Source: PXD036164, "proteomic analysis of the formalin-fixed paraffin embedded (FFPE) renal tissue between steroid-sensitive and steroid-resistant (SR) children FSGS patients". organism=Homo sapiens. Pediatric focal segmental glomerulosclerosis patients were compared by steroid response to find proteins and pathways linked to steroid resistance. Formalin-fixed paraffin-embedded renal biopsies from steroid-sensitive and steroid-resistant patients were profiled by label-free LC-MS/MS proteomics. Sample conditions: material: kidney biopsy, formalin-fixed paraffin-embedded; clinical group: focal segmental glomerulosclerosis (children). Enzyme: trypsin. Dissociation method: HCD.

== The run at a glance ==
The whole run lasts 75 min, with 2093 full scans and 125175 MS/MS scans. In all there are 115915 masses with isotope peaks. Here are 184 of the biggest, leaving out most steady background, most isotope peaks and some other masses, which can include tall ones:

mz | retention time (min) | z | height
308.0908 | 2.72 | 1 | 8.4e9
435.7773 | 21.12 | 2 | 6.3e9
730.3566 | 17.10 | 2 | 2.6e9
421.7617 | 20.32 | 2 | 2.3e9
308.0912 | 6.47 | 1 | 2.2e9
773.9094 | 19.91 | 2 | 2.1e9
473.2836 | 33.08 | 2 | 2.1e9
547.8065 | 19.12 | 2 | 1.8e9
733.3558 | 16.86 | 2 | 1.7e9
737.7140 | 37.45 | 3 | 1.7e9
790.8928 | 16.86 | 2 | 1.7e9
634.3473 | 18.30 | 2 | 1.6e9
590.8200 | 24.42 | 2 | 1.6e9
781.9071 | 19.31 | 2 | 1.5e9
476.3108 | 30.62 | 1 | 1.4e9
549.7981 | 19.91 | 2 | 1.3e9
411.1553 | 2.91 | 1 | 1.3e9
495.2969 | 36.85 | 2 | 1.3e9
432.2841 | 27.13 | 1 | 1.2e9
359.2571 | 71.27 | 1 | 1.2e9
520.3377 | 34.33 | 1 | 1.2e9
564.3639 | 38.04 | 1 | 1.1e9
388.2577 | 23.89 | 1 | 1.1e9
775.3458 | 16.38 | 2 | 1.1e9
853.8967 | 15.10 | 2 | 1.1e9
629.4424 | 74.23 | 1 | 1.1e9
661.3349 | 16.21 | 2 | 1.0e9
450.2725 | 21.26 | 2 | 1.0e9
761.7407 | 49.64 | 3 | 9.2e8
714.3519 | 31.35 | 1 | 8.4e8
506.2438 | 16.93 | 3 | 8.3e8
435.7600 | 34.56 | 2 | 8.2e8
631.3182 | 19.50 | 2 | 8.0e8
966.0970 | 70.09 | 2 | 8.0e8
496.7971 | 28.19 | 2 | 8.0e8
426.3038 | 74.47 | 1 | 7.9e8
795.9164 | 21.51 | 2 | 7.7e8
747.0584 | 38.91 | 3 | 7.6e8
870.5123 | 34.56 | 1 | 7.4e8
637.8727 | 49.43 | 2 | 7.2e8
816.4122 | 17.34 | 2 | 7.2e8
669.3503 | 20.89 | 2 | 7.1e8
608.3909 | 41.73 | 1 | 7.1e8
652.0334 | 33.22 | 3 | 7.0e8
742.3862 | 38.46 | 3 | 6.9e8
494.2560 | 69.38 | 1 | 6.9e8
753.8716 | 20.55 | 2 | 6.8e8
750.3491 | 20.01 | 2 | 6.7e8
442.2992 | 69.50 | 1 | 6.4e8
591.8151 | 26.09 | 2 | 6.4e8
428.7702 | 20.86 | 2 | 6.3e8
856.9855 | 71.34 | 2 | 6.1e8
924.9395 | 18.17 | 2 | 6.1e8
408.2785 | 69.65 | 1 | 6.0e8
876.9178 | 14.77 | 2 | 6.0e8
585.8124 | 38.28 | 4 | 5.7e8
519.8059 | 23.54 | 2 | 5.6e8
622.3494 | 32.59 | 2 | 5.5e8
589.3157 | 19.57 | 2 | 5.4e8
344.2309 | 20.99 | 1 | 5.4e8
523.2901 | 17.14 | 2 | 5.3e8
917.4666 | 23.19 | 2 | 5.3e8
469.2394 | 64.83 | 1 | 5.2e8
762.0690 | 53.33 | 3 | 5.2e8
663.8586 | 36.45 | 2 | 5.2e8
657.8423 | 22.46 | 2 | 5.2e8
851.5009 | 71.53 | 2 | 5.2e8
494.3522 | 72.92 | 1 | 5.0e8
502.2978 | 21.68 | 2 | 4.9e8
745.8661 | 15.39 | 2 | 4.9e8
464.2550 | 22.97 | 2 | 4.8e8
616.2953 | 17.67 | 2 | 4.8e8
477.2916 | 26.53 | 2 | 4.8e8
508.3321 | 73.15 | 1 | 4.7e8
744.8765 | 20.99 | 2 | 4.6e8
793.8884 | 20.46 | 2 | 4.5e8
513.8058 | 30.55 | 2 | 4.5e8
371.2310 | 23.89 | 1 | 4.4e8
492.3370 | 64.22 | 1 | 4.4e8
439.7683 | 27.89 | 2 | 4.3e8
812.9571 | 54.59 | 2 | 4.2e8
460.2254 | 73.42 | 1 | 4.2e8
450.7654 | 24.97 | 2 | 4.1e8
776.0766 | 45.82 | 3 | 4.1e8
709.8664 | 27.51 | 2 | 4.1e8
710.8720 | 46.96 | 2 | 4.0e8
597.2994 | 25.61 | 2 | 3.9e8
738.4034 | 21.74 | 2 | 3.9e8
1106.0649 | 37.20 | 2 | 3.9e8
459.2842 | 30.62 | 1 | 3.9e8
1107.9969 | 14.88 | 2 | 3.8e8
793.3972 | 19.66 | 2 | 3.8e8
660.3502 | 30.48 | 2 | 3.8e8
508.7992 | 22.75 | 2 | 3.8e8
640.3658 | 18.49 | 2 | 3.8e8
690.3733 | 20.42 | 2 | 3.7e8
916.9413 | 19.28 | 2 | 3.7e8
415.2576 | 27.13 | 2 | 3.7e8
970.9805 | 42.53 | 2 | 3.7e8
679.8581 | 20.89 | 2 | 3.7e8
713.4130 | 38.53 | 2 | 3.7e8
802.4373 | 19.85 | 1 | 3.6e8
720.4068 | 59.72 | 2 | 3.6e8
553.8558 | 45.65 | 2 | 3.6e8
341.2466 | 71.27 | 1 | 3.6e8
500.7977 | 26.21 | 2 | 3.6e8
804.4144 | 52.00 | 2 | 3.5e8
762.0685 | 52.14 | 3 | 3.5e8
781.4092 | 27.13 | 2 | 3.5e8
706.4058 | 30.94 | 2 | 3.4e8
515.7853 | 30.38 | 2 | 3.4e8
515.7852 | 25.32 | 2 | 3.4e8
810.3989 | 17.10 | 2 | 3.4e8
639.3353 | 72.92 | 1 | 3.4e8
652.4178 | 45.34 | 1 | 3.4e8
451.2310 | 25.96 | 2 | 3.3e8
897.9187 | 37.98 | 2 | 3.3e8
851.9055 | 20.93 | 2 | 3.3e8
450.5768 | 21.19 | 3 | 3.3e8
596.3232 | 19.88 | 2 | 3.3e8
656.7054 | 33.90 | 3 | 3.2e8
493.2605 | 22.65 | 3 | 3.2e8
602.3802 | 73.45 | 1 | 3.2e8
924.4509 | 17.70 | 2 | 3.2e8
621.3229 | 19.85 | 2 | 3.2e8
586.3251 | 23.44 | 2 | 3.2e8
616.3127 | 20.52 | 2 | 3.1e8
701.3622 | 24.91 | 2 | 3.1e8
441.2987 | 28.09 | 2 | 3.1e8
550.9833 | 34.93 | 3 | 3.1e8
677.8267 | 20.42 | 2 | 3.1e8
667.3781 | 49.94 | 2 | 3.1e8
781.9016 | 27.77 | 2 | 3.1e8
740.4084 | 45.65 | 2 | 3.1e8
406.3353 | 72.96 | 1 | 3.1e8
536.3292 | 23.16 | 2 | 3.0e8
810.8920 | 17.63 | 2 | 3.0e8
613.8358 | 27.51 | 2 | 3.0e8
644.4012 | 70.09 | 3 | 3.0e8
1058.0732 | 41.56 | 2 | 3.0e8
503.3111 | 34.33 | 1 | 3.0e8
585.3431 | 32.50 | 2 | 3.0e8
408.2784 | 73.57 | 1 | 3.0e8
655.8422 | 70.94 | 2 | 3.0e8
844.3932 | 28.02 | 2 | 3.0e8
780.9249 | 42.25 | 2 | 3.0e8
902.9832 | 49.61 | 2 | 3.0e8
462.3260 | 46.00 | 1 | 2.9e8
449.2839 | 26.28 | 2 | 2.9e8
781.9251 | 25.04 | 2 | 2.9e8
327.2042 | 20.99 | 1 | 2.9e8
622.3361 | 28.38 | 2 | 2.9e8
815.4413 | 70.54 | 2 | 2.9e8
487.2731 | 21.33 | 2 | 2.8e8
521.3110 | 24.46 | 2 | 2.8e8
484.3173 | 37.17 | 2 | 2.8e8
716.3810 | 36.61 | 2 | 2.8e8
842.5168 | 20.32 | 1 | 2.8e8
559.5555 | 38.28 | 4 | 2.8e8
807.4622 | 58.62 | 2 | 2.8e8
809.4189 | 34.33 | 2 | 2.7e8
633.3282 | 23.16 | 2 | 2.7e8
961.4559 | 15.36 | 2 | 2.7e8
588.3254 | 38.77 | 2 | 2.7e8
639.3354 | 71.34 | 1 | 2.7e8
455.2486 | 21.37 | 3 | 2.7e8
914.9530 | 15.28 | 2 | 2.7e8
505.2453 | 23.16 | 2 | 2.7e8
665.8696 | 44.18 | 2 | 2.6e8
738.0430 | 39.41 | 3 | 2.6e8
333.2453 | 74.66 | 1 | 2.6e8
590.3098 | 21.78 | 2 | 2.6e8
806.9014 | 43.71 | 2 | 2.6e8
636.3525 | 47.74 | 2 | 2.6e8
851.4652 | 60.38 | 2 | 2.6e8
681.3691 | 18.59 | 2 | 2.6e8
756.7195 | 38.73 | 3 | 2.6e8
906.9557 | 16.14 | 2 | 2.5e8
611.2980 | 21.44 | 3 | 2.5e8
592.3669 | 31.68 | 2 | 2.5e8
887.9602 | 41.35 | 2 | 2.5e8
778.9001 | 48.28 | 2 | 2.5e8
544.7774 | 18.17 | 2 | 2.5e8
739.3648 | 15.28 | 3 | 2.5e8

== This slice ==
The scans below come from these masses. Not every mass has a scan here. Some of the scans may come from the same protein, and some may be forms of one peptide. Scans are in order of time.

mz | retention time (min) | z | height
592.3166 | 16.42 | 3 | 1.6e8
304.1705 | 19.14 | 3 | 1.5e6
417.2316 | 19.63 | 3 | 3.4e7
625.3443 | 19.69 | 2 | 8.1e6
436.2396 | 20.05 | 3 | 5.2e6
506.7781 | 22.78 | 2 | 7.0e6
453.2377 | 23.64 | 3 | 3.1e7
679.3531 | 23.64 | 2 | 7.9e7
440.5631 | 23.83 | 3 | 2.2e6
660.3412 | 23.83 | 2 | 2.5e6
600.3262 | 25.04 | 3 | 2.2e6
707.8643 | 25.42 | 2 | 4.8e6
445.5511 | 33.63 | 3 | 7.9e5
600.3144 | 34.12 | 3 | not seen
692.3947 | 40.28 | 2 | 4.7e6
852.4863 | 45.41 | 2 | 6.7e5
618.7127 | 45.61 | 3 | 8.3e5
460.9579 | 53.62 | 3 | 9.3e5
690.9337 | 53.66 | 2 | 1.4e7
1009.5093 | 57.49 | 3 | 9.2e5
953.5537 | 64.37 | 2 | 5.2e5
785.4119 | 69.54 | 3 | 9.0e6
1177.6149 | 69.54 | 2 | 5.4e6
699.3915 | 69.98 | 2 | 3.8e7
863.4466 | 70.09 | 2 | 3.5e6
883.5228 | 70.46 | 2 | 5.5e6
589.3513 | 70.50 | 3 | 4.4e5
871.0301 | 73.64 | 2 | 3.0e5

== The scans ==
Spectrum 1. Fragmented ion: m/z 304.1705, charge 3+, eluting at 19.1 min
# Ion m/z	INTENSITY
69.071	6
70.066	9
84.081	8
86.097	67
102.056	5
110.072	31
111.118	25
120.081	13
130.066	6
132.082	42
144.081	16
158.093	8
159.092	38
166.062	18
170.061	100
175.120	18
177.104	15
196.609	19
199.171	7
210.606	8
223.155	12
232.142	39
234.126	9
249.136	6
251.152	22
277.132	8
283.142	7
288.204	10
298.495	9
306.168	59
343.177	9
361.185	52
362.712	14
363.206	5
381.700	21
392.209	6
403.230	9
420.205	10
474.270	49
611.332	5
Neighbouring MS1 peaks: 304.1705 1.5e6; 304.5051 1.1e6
Putative peptide: WIHIEGR (prob. 99%)
Source protein: Ketohexokinase (KHK, P50053)
Interpreted peaks: 86.10 [Imm-L/I], 102.06 [Imm-E], 110.07 [Imm-H], 158.09 [y1-NH3], 159.09 [Imm-W], 175.12 [y1], 223.16 [IH-CO internal], 232.14 [y2], 251.15 [IH internal], 298.50 [parent-NH3³⁺], 306.17 [y5²⁺], 343.18 [y3-H2O], 361.19 [y3], 362.71 [y6²⁺], 474.27 [y4], 611.33 [y5]

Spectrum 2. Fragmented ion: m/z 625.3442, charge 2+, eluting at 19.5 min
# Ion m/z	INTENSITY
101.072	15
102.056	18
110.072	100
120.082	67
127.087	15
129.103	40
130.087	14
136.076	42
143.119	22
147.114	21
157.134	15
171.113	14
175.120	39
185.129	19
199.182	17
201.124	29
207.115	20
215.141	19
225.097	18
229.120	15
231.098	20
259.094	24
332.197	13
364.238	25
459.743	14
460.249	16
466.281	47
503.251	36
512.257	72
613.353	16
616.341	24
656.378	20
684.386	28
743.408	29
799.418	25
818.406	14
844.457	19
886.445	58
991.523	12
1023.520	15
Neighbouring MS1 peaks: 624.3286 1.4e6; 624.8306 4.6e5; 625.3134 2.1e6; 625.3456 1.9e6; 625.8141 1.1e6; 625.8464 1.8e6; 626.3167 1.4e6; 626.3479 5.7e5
Putative peptide: LLHSDAFPPPR (prob. 99%)
Source protein: Ketohexokinase (KHK, P50053)
Interpreted peaks: 110.07 [Imm-H], 120.08 [Imm-F], 175.12 [y1], 199.18 [a2], 364.24 [b3], 466.28 [y4], 503.25 [y9-H2O²⁺], 512.26 [y9²⁺], 613.35 [y5], 616.34 [parent-H2O²⁺], 684.39 [y6], 799.42 [y7], 886.45 [y8], 1023.52 [y9]
Further peaks fit a co-eluting peptide: EEFTSGGPLGQK [z=2] - 147.11 [y1], 259.09 [b2], 332.20 [y3], 656.38 [y7], 743.41 [y8], 844.46 [y9], 991.52 [y10]

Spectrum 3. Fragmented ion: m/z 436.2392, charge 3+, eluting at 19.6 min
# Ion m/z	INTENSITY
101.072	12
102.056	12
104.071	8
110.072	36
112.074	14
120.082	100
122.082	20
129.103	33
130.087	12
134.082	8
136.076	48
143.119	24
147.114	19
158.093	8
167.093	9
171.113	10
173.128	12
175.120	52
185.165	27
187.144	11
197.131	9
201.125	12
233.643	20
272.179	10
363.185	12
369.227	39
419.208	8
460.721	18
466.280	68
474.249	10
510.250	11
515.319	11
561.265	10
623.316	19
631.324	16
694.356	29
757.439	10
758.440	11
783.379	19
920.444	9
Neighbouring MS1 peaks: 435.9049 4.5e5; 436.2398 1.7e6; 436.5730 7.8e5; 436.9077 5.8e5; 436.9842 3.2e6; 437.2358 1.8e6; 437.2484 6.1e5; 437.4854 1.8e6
Putative peptide: (+57.02)-LLHSDAFPPPR (prob. 70%) / LLH(+57.02)SDAFPPPR (prob. 15%)
Positional isomers that this scan does not fully resolve.
Source protein: Ketohexokinase (KHK, P50053)
Interpreted peaks for the first candidate: 110.07 [Imm-H], 120.08 [Imm-F], 143.12 [a1], 158.09 [y1-NH3], 171.11 [b1], 175.12 [y1], 233.64 [y4²⁺], 369.23 [y3], 466.28 [y4], 623.32 [b5], 694.36 [b6]

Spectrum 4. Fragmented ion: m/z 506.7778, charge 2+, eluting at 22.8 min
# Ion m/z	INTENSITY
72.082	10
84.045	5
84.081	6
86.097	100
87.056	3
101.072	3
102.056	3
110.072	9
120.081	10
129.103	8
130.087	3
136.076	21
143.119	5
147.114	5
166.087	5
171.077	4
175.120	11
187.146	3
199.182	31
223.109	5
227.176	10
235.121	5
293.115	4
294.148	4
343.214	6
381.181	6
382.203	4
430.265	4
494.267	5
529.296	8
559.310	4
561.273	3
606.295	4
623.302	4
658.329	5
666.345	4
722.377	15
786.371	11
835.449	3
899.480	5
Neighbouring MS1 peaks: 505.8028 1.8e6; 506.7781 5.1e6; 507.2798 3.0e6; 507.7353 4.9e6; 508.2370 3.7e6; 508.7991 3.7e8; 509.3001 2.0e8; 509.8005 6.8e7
Putative peptide: ILYELSM(+15.99)K (prob. 99%)
Source protein: Peroxisomal sarcosine oxidase (PIPOX, Q9P0Z9)
Interpreted peaks: 84.05 [Imm-E-H2O], 84.08 [Imm-K-NH3], 86.10 [Imm-L/I], 102.06 [Imm-E], 129.10 [y1-H2O], 130.09 [y1-NH3], 136.08 [Imm-Y], 147.11 [y1], 199.18 [a2], 227.18 [b2], 293.12 [YE internal], 294.15 [y2], 381.18 [y3], 430.27 [y4-CH4SO], 494.27 [y4], 559.31 [y5-CH4SO], 623.30 [y5], 722.38 [y6-CH4SO], 786.37 [y6]

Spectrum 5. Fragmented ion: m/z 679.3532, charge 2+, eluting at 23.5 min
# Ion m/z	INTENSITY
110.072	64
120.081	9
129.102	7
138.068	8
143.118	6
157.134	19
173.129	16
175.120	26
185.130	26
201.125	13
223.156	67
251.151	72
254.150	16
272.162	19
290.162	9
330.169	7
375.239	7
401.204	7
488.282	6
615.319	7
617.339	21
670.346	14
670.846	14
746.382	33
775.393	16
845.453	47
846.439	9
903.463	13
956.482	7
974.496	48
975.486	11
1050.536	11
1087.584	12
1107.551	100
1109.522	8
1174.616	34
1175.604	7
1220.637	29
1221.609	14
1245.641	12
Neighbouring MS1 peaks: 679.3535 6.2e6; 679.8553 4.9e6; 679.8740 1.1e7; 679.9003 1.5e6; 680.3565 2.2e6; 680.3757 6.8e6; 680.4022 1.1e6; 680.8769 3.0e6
Putative peptide: HLGFQSAEEALR (prob. 99%)
Source protein: Ketohexokinase (KHK, P50053)
Interpreted peaks: 110.07 [Imm-H], 120.08 [Imm-F], 157.13 [AL-CO internal], 175.12 [y1], 185.13 [AL internal], 223.16 [a2], 251.15 [b2], 290.16 [b3-H2O], 488.28 [y4], 617.34 [y5], 670.35 [parent-H2O²⁺], 670.85 [parent-NH3²⁺], 775.39 [y7], 903.46 [y8], 1050.54 [y9], 1107.55 [y10], 1220.64 [y11]

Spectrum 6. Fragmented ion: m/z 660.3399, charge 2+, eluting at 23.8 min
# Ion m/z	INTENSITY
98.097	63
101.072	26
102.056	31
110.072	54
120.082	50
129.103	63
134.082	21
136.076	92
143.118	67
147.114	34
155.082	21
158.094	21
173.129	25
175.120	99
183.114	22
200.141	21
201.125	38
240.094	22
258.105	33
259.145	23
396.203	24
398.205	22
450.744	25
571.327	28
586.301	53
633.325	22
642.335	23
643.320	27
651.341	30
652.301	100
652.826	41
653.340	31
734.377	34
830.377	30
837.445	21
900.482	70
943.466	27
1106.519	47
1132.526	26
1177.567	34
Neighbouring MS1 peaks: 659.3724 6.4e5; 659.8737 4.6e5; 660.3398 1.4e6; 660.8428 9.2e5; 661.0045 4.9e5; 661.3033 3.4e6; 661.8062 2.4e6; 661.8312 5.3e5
Putative peptide: K(+14.02)AYLEDFYTR (prob. 90%)
Source protein: Peroxisomal sarcosine oxidase (PIPOX, Q9P0Z9)
Interpreted peaks: 102.06 [Imm-E], 120.08 [Imm-F], 136.08 [Imm-Y], 158.09 [y1-NH3], 175.12 [y1], 259.15 [y2-NH3], 586.30 [y4], 651.34 [parent-H2O²⁺], 734.38 [b6], 830.38 [y6], 943.47 [y7], 1106.52 [y8], 1177.57 [y9]

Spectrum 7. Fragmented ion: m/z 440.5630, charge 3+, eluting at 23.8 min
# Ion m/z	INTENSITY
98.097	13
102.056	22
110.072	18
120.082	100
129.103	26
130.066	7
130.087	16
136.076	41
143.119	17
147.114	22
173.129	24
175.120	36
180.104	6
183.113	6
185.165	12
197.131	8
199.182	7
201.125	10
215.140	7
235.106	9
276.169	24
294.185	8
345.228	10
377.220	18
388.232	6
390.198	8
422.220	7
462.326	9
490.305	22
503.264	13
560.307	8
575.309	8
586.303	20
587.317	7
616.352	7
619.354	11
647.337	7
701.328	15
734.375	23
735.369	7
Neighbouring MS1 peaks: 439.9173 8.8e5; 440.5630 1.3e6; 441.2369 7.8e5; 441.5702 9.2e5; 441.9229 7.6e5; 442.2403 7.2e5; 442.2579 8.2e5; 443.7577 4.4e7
Same neutral mass as scan 6, in a different charge state and at about the same time. Shared peaks include that scan's b6, y1 and y4.
Putative peptide: K(+14.02)AYLEDFYTR (prob. 85%)
Source protein: Peroxisomal sarcosine oxidase (PIPOX, Q9P0Z9)
Interpreted peaks: 102.06 [Imm-E], 120.08 [Imm-F], 136.08 [Imm-Y], 175.12 [y1], 197.13 [b2-NH3], 276.17 [y2], 377.22 [b3], 490.31 [b4], 586.30 [y4], 619.35 [b5], 701.33 [y5], 734.38 [b6]

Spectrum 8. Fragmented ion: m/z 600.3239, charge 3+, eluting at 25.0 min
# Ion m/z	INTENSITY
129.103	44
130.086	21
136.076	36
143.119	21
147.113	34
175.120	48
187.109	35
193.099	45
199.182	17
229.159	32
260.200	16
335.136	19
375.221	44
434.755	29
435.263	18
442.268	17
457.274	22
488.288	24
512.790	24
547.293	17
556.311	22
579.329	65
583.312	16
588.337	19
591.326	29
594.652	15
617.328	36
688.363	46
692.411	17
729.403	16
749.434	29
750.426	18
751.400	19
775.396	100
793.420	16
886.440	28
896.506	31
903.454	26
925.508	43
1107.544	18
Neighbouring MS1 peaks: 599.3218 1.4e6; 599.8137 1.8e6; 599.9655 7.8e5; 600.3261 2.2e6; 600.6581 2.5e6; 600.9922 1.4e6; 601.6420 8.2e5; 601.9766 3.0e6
Against scan 5, this peptide measures about 441.26 Da heavier. Recurring here: scan 5's y1, y4, y5, y7, y8 and y10. Shifted by that mass: that scan's b2 to 692.41 (b6 here).
Putative peptide: DVAK(+28.03)HLGFQSAEEALR (prob. 85%)
Source protein: Ketohexokinase (KHK, P50053)
Interpreted peaks: 175.12 [y1], 187.11 [a2], 375.22 [b7²⁺], 442.27 [b4], 488.29 [y4], 512.79 [b9²⁺], 547.29 [b10-H2O²⁺], 579.33 [b5], 583.31 [b11-NH3²⁺], 594.65 [parent-NH3³⁺], 617.33 [y5], 688.36 [y6], 692.41 [b6], 749.43 [b7], 775.40 [y7], 886.44 [y8-NH3], 896.51 [b8], 903.45 [y8], 1107.54 [y10]

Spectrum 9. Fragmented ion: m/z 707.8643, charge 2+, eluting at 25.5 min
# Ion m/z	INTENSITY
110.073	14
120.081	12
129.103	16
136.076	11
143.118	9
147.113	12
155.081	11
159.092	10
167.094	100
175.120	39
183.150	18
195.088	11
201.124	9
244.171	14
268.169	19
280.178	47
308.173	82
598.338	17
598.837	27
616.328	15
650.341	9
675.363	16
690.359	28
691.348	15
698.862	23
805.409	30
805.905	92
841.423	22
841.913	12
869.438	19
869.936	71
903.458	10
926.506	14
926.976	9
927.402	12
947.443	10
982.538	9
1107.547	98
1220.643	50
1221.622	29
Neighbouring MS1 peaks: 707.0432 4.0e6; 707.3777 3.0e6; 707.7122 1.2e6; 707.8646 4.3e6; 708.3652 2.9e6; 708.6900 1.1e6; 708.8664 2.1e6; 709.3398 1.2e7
Putative peptide: H(+57.02)LGFQSAEEALR (prob. 35%)
Source protein: Ketohexokinase (KHK, P50053), if the peptide is right
Interpreted peaks: 110.07 [Imm-H], 120.08 [Imm-F], 167.09 [a1], 175.12 [y1], 280.18 [a2], 308.17 [b2], 698.86 [parent-H2O²⁺], 903.46 [y8], 1107.55 [y10], 1220.64 [y11]

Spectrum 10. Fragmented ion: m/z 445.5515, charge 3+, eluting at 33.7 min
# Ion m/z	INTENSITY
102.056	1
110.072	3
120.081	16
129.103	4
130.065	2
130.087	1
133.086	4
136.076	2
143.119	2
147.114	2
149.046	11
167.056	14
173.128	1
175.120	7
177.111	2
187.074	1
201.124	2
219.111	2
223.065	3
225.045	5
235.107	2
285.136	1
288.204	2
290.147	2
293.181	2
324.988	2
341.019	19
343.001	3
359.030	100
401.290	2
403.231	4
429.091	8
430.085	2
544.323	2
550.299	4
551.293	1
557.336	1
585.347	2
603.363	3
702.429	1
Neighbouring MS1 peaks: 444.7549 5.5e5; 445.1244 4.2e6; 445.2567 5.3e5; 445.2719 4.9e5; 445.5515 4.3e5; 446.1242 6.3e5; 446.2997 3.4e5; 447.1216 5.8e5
Putative peptide: FHGWEGAFLDR (prob. 99%)
Source protein: ATP-binding cassette sub-family C member 6 (ABCC6, O95255)
Interpreted peaks: 102.06 [Imm-E], 110.07 [Imm-H], 120.08 [Imm-F], 175.12 [y1], 285.14 [b2], 290.15 [y2], 403.23 [y3], 550.30 [y4]

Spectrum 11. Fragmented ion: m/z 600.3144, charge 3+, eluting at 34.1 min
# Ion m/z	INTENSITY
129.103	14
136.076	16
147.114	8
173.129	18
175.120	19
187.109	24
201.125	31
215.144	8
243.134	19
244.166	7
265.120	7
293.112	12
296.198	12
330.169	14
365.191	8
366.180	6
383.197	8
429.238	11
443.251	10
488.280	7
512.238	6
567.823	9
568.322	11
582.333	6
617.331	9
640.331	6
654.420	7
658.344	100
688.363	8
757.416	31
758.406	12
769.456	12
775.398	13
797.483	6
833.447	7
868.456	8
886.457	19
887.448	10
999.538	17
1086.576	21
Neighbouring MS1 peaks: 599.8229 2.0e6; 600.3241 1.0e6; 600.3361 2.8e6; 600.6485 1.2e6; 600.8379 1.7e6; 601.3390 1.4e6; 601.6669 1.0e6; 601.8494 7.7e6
Putative peptide: (+27.99)-DVAKHLGFQSAEEALR (prob. 25%) / DVAK(+27.99)HLGFQSAEEALR (prob. 10%)
Positional isomers that this scan does not fully resolve.
Source protein: Ketohexokinase (KHK, P50053), if the peptide is right
Interpreted peaks for the first candidate: 175.12 [y1], 488.28 [y4], 617.33 [y5], 688.36 [y6], 775.40 [y7]

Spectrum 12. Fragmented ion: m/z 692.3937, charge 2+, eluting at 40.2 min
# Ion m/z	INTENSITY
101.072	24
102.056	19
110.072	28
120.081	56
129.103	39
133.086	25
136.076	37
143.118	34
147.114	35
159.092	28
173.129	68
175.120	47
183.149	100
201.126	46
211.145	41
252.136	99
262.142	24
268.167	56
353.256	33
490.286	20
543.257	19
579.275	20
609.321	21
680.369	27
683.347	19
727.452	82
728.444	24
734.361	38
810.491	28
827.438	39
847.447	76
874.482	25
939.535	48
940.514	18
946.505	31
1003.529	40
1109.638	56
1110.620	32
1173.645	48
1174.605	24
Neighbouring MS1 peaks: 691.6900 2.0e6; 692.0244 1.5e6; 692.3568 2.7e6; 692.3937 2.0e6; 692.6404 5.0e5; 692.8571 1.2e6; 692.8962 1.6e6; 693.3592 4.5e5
Putative peptide: PLGIEM(+15.99)PLQTLR (prob. 99%)
Source protein: Peroxisomal sarcosine oxidase (PIPOX, Q9P0Z9)
Interpreted peaks: 101.07 [Imm-Q], 102.06 [Imm-E], 175.12 [y1], 183.15 [a2], 211.15 [b2], 268.17 [b3], 727.45 [y6], 810.49 [y7-CH4SO], 874.48 [y7], 939.54 [y8-CH4SO], 1003.53 [y8], 1109.64 [y10-CH4SO], 1173.65 [y10]

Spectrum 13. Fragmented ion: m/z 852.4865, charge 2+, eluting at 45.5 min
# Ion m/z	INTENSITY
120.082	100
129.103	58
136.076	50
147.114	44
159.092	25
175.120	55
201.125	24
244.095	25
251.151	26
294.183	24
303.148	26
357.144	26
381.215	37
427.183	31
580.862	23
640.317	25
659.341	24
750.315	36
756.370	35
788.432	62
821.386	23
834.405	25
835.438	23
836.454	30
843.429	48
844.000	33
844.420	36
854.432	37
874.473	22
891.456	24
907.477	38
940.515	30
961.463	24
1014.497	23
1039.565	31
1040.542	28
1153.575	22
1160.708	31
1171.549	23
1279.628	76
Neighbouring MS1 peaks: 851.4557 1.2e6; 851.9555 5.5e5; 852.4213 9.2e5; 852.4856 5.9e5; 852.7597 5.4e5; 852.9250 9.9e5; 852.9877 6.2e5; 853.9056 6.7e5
Putative peptide: YRPELPLAVQGVSFK (prob. 90%)
Source protein: ATP-binding cassette sub-family C member 6 (ABCC6, O95255)
Interpreted peaks: 120.08 [Imm-F], 129.10 [y1-H2O], 136.08 [Imm-Y], 147.11 [y1], 294.18 [y2], 303.15 [b2-NH3], 381.22 [y3], 940.52 [b8]

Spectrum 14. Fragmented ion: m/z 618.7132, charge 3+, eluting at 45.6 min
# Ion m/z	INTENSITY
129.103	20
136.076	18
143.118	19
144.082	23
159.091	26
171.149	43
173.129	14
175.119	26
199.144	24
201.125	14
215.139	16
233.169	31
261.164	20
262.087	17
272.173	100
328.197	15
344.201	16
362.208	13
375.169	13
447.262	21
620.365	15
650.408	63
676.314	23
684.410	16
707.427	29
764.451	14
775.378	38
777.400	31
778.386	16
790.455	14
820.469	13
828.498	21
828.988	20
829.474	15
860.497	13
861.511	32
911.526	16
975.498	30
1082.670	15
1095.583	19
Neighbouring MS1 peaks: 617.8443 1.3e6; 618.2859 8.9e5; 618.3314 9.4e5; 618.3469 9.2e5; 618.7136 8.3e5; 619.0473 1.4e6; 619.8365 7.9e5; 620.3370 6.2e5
Putative peptide: VVEINPGLLVTVK(+28.03)TTSR (prob. 35%)
Source protein: Peroxisomal sarcosine oxidase (PIPOX, Q9P0Z9), if the peptide is right
Interpreted peaks: 171.15 [a2], 175.12 [y1], 199.14 [b2], 620.37 [y5], 650.41 [y12²⁺], 707.43 [y13²⁺], 828.50 [y15²⁺]

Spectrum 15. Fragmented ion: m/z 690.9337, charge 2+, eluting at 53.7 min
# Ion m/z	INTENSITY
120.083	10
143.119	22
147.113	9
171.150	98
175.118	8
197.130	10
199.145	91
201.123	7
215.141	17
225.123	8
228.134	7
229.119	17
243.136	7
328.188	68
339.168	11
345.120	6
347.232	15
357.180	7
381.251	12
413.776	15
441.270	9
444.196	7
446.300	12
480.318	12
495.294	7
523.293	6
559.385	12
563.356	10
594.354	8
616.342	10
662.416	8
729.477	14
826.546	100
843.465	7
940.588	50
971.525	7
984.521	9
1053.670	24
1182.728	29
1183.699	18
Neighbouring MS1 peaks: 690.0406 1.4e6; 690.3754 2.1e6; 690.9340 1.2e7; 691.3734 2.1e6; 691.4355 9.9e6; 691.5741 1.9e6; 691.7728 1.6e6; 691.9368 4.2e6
Putative peptide: VVEINPGLLVTVK (prob. 99%)
Source protein: Peroxisomal sarcosine oxidase (PIPOX, Q9P0Z9)
Interpreted peaks: 147.11 [y1], 171.15 [a2], 199.15 [b2], 201.12 [VT internal], 215.14 [EI-CO internal], 225.12 [EI-H2O internal], 228.13 [IN internal], 229.12 [VE internal], 243.14 [EI internal], 328.19 [b3], 339.17 [EIN-H2O internal], 347.23 [y3], 357.18 [EIN internal], 381.25 [PGLL internal], 413.78 [y8²⁺], 441.27 [b4], 446.30 [y4], 480.32 [PGLLV internal], 559.39 [y5], 826.55 [y8], 940.59 [y9], 1053.67 [y10], 1182.73 [y11]

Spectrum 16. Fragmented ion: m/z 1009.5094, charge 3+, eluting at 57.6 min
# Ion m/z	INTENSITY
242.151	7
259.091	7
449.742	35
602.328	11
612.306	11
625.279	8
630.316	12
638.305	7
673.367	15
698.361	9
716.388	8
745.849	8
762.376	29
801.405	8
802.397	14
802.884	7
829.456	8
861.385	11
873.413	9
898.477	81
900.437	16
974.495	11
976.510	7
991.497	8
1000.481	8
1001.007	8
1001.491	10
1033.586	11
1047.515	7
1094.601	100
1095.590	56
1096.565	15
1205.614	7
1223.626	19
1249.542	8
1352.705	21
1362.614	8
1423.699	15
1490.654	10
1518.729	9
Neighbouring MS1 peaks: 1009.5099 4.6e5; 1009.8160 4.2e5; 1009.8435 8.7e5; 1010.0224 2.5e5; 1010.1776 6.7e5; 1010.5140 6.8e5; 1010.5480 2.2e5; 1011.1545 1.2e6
Putative peptide: LLGSDGSPLM(+15.99)DM(+15.99)LQLAEEPVPQAGQELR (prob. 90%)
Source protein: Nicotinate phosphoribosyltransferase (NAPRT, Q6XQN6)
Interpreted peaks: 242.15 [LQ internal], 259.09 [EE internal], 449.74 [y8²⁺], 602.33 [y5], 612.31 [b7-H2O], 630.32 [b7], 673.37 [y6], 801.41 [y7], 898.48 [y8], 1094.60 [y10], 1205.61 [y11-H2O], 1223.63 [y11], 1249.54 [b12], 1352.71 [y12], 1362.61 [b13], 1423.70 [y13]

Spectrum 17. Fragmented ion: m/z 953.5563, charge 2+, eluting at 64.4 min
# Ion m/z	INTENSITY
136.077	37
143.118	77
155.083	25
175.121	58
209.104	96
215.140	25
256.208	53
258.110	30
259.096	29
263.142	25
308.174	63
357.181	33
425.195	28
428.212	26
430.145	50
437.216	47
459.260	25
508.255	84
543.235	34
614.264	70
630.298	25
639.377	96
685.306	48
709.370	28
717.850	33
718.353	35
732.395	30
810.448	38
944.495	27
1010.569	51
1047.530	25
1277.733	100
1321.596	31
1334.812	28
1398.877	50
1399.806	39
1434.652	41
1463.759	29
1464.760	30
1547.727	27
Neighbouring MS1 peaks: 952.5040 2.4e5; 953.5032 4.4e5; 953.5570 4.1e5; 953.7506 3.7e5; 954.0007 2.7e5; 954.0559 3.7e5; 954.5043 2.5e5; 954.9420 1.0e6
Putative peptide: AHVEAPIAGSM(+15.99)VLAAVLLK (prob. 60%)
Source protein: NADH-ubiquinone oxidoreductase chain 4 (MT-ND4, P03905), if the peptide is right
Interpreted peaks: 209.10 [b2], 308.17 [b3], 437.22 [b4], 508.26 [b5]

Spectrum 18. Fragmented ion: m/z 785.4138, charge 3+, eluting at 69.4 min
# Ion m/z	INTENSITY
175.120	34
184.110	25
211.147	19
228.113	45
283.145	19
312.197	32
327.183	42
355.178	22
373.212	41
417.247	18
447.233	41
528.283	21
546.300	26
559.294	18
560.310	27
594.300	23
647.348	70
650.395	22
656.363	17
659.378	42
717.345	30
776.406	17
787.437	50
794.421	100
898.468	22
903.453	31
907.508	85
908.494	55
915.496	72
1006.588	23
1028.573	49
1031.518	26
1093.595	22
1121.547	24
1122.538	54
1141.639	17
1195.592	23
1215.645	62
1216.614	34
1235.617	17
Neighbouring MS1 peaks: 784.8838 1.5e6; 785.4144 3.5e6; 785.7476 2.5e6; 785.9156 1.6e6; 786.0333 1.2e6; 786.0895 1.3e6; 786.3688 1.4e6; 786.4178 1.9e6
Putative peptide: VVDTLGAGDTFNASVIFSLSQGR (prob. 90%)
Source protein: Ketohexokinase (KHK, P50053)
Interpreted peaks: 175.12 [y1], 447.23 [y4], 560.31 [y5], 647.35 [y6], 656.36 [b7], 776.41 [y7-H2O], 794.42 [y7], 907.51 [y8], 1006.59 [y9], 1093.60 [y10]

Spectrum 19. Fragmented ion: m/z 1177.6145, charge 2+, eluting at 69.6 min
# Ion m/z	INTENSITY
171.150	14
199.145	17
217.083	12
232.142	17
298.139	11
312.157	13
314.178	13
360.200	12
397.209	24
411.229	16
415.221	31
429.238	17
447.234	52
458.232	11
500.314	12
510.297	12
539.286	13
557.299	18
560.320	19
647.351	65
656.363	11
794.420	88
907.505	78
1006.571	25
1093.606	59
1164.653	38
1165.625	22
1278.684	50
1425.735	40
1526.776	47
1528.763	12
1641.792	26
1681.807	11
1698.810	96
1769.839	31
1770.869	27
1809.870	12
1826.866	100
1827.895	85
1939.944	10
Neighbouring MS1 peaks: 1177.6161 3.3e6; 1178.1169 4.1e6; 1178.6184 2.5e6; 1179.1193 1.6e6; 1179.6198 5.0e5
Same neutral mass as scan 18, at another charge and at about the same time. The peaks in common include scan 18's b7, y4, y5, y6, y7, y8, y9 and y10.
Putative peptide: VVDTLGAGDTFNASVIFSLSQGR (prob. 99%)
Source protein: Ketohexokinase (KHK, P50053)
Interpreted peaks: 171.15 [a2], 199.15 [b2], 217.08 [DT internal], 232.14 [y2], 360.20 [y3], 397.21 [b4-H2O], 415.22 [b4], 429.24 [VDTL internal], 447.23 [y4], 510.30 [b5-H2O], 560.32 [y5], 647.35 [y6], 656.36 [b7], 794.42 [y7], 907.51 [y8], 1006.57 [y9], 1093.61 [y10], 1164.65 [y11], 1278.68 [y12], 1809.87 [y18-NH3]

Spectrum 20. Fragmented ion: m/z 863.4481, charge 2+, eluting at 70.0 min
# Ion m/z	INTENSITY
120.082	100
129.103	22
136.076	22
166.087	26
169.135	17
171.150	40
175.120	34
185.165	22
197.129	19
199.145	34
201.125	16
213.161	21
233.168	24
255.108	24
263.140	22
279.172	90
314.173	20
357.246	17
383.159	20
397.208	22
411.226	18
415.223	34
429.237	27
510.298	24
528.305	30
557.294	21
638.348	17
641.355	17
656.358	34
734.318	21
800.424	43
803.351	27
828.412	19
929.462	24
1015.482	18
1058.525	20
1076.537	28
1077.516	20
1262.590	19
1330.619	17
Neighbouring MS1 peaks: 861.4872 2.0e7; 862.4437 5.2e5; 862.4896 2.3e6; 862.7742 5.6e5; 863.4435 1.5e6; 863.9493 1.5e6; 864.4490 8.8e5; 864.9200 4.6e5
Compared with scan 19, this peptide measures about 628.33 Da lighter. Shared peaks include that scan's b2, b4 and b7. Moved by the same mass: that scan's y7 to 166.09 (y1 here), y8 to 279.17 (y2 here).
Putative peptide: VVDTLGAGDTFNASVIF (prob. 99%)
Source protein: Ketohexokinase (KHK, P50053)
Interpreted peaks: 120.08 [Imm-F], 166.09 [y1], 171.15 [a2], 185.17 [VI-CO internal], 199.15 [b2], 213.16 [VI internal], 279.17 [y2], 314.17 [b3], 397.21 [b4-H2O], 415.22 [b4], 429.24 [VDTL internal], 510.30 [b5-H2O], 528.31 [b5], 638.35 [b7-H2O], 656.36 [b7], 800.42 [a9], 828.41 [b9], 929.46 [b10], 1058.53 [b11-H2O], 1076.54 [b11], 1330.62 [b14-H2O]

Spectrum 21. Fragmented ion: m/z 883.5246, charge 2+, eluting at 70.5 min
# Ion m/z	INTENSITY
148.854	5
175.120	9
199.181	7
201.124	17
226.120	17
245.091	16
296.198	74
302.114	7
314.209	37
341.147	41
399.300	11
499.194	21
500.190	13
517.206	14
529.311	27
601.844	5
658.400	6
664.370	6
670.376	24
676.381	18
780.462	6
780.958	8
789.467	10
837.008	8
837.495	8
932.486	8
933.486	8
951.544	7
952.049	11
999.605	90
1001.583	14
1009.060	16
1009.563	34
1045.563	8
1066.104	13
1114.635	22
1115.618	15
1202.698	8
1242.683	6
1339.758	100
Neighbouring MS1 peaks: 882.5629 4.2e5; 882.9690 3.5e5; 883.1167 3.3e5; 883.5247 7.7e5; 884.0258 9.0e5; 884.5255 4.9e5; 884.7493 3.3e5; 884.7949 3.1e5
Putative peptide: ISIIPQDPILFPGSLR (prob. 99%)
Source protein: ATP-binding cassette sub-family C member 6 (ABCC6, O95255)
Interpreted peaks: 175.12 [y1], 201.12 [b2], 226.12 [PQ internal], 296.20 [b3-H2O], 314.21 [b3], 341.15 [PQD internal], 529.31 [y5], 664.37 [PQDPIL internal], 670.38 [y12²⁺], 676.38 [y6], 789.47 [y7], 999.61 [y9], 1114.64 [y10], 1242.68 [y11]

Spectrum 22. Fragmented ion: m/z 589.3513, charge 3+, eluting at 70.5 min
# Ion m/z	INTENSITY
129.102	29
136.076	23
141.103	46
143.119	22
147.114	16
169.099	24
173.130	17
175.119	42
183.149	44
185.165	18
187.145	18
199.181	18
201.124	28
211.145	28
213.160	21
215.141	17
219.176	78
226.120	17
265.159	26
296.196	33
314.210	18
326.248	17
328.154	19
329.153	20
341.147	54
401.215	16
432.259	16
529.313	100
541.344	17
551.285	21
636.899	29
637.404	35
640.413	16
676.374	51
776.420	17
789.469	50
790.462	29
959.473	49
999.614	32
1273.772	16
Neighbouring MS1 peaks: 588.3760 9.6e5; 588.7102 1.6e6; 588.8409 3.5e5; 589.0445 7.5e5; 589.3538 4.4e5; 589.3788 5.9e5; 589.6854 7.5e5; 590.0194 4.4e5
The same neutral mass as scan 21, at another charge and at about the same time. Recurring here: that scan's b2, b3, y1, y5, y6, y7 and y9.
Putative peptide: ISIIPQDPILFPGSLR (prob. 99%)
Source protein: ATP-binding cassette sub-family C member 6 (ABCC6, O95255)
Interpreted peaks: 173.13 [a2], 175.12 [y1], 201.12 [b2], 265.16 [y5²⁺], 296.20 [b3-H2O], 314.21 [b3], 341.15 [PQD internal], 432.26 [y4], 529.31 [y5], 551.29 [PQDPI internal], 676.37 [y6], 789.47 [y7], 999.61 [y9]

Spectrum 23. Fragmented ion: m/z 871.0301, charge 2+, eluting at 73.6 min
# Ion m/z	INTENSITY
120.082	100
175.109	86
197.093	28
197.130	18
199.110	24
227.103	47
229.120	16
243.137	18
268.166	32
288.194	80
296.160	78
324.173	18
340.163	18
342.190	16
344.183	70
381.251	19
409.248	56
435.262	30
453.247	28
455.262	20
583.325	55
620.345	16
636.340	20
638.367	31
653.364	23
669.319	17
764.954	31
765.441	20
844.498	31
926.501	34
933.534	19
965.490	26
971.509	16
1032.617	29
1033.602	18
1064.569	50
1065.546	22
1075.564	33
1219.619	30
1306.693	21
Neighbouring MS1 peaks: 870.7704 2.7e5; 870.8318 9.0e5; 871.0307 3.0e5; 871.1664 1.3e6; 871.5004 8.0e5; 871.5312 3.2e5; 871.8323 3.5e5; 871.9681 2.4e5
Putative peptide: IVPTIM(+15.99)LLPLTWLSK (prob. 30%) / IVP(+15.99)TIMLLPLTWLSK (prob. 10%)
Positional isomers that this scan does not fully resolve.
Source protein: NADH-ubiquinone oxidoreductase chain 4 (MT-ND4, P03905), if the peptide is right
Interpreted peaks for the first candidate: 653.36 [b6-H2O], 764.95 [y13²⁺], 844.50 [y7]

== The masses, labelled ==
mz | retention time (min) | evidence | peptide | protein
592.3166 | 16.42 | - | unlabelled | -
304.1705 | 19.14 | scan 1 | WIHIEGR | KHK
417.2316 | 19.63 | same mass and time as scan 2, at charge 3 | LLHSDAFPPPR | KHK
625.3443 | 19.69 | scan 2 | LLHSDAFPPPR | KHK
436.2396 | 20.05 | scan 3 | (+57.02)-LLHSDAFPPPR (site uncertain) | KHK
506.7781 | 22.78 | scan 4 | ILYELSM(+15.99)K | PIPOX
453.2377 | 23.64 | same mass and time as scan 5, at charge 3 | HLGFQSAEEALR | KHK
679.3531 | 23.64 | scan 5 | HLGFQSAEEALR | KHK
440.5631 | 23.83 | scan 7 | K(+14.02)AYLEDFYTR | PIPOX
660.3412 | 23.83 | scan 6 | K(+14.02)AYLEDFYTR | PIPOX
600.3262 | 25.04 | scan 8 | DVAK(+28.03)HLGFQSAEEALR | KHK
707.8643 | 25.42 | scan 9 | H(+57.02)LGFQSAEEALR (only a guess) | KHK, if the peptide is right
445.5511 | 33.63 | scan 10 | FHGWEGAFLDR | ABCC6
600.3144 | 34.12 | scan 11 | (+27.99)-DVAKHLGFQSAEEALR (only a guess) | KHK, if the peptide is right
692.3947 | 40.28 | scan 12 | PLGIEM(+15.99)PLQTLR | PIPOX
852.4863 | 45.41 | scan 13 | YRPELPLAVQGVSFK | ABCC6
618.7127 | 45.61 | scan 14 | VVEINPGLLVTVK(+28.03)TTSR (only a guess) | PIPOX, if the peptide is right
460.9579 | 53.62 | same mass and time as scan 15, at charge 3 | VVEINPGLLVTVK | PIPOX
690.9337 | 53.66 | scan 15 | VVEINPGLLVTVK | PIPOX
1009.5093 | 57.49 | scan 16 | LLGSDGSPLM(+15.99)DM(+15.99)LQLAEEPVPQAGQELR | NAPRT
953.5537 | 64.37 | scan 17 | AHVEAPIAGSM(+15.99)VLAAVLLK (uncertain) | MT-ND4, if the peptide is right
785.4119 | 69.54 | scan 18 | VVDTLGAGDTFNASVIFSLSQGR | KHK
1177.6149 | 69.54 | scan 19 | VVDTLGAGDTFNASVIFSLSQGR | KHK
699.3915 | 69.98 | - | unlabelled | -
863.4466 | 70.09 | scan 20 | VVDTLGAGDTFNASVIF | KHK
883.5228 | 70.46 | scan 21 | ISIIPQDPILFPGSLR | ABCC6
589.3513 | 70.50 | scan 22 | ISIIPQDPILFPGSLR | ABCC6
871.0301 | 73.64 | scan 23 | IVPTIM(+15.99)LLPLTWLSK (only a guess) | MT-ND4, if the peptide is right

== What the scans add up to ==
- Scans 1, 2, 3, 5, 8, 18, 19 and 20: 6 peptides of Ketohexokinase (KHK, P50053). These scans cover residues 135-141, 194-209 and 239-272 of its 298 residues. Scans 9 and 11 may belong here too.
- Scans 4, 6, 7, 12 and 15: 4 peptides of Peroxisomal sarcosine oxidase (PIPOX, Q9P0Z9). These scans cover residues 57-66, 175-187, 212-223 and 360-367 of its 390 residues. Scan 14 may belong here too.
- Scans 10, 13, 21 and 22: 3 peptides of ATP-binding cassette sub-family C member 6 (ABCC6, O95255). These scans cover residues 503-513, 1274-1288 and 1342-1357 of its 1503 residues.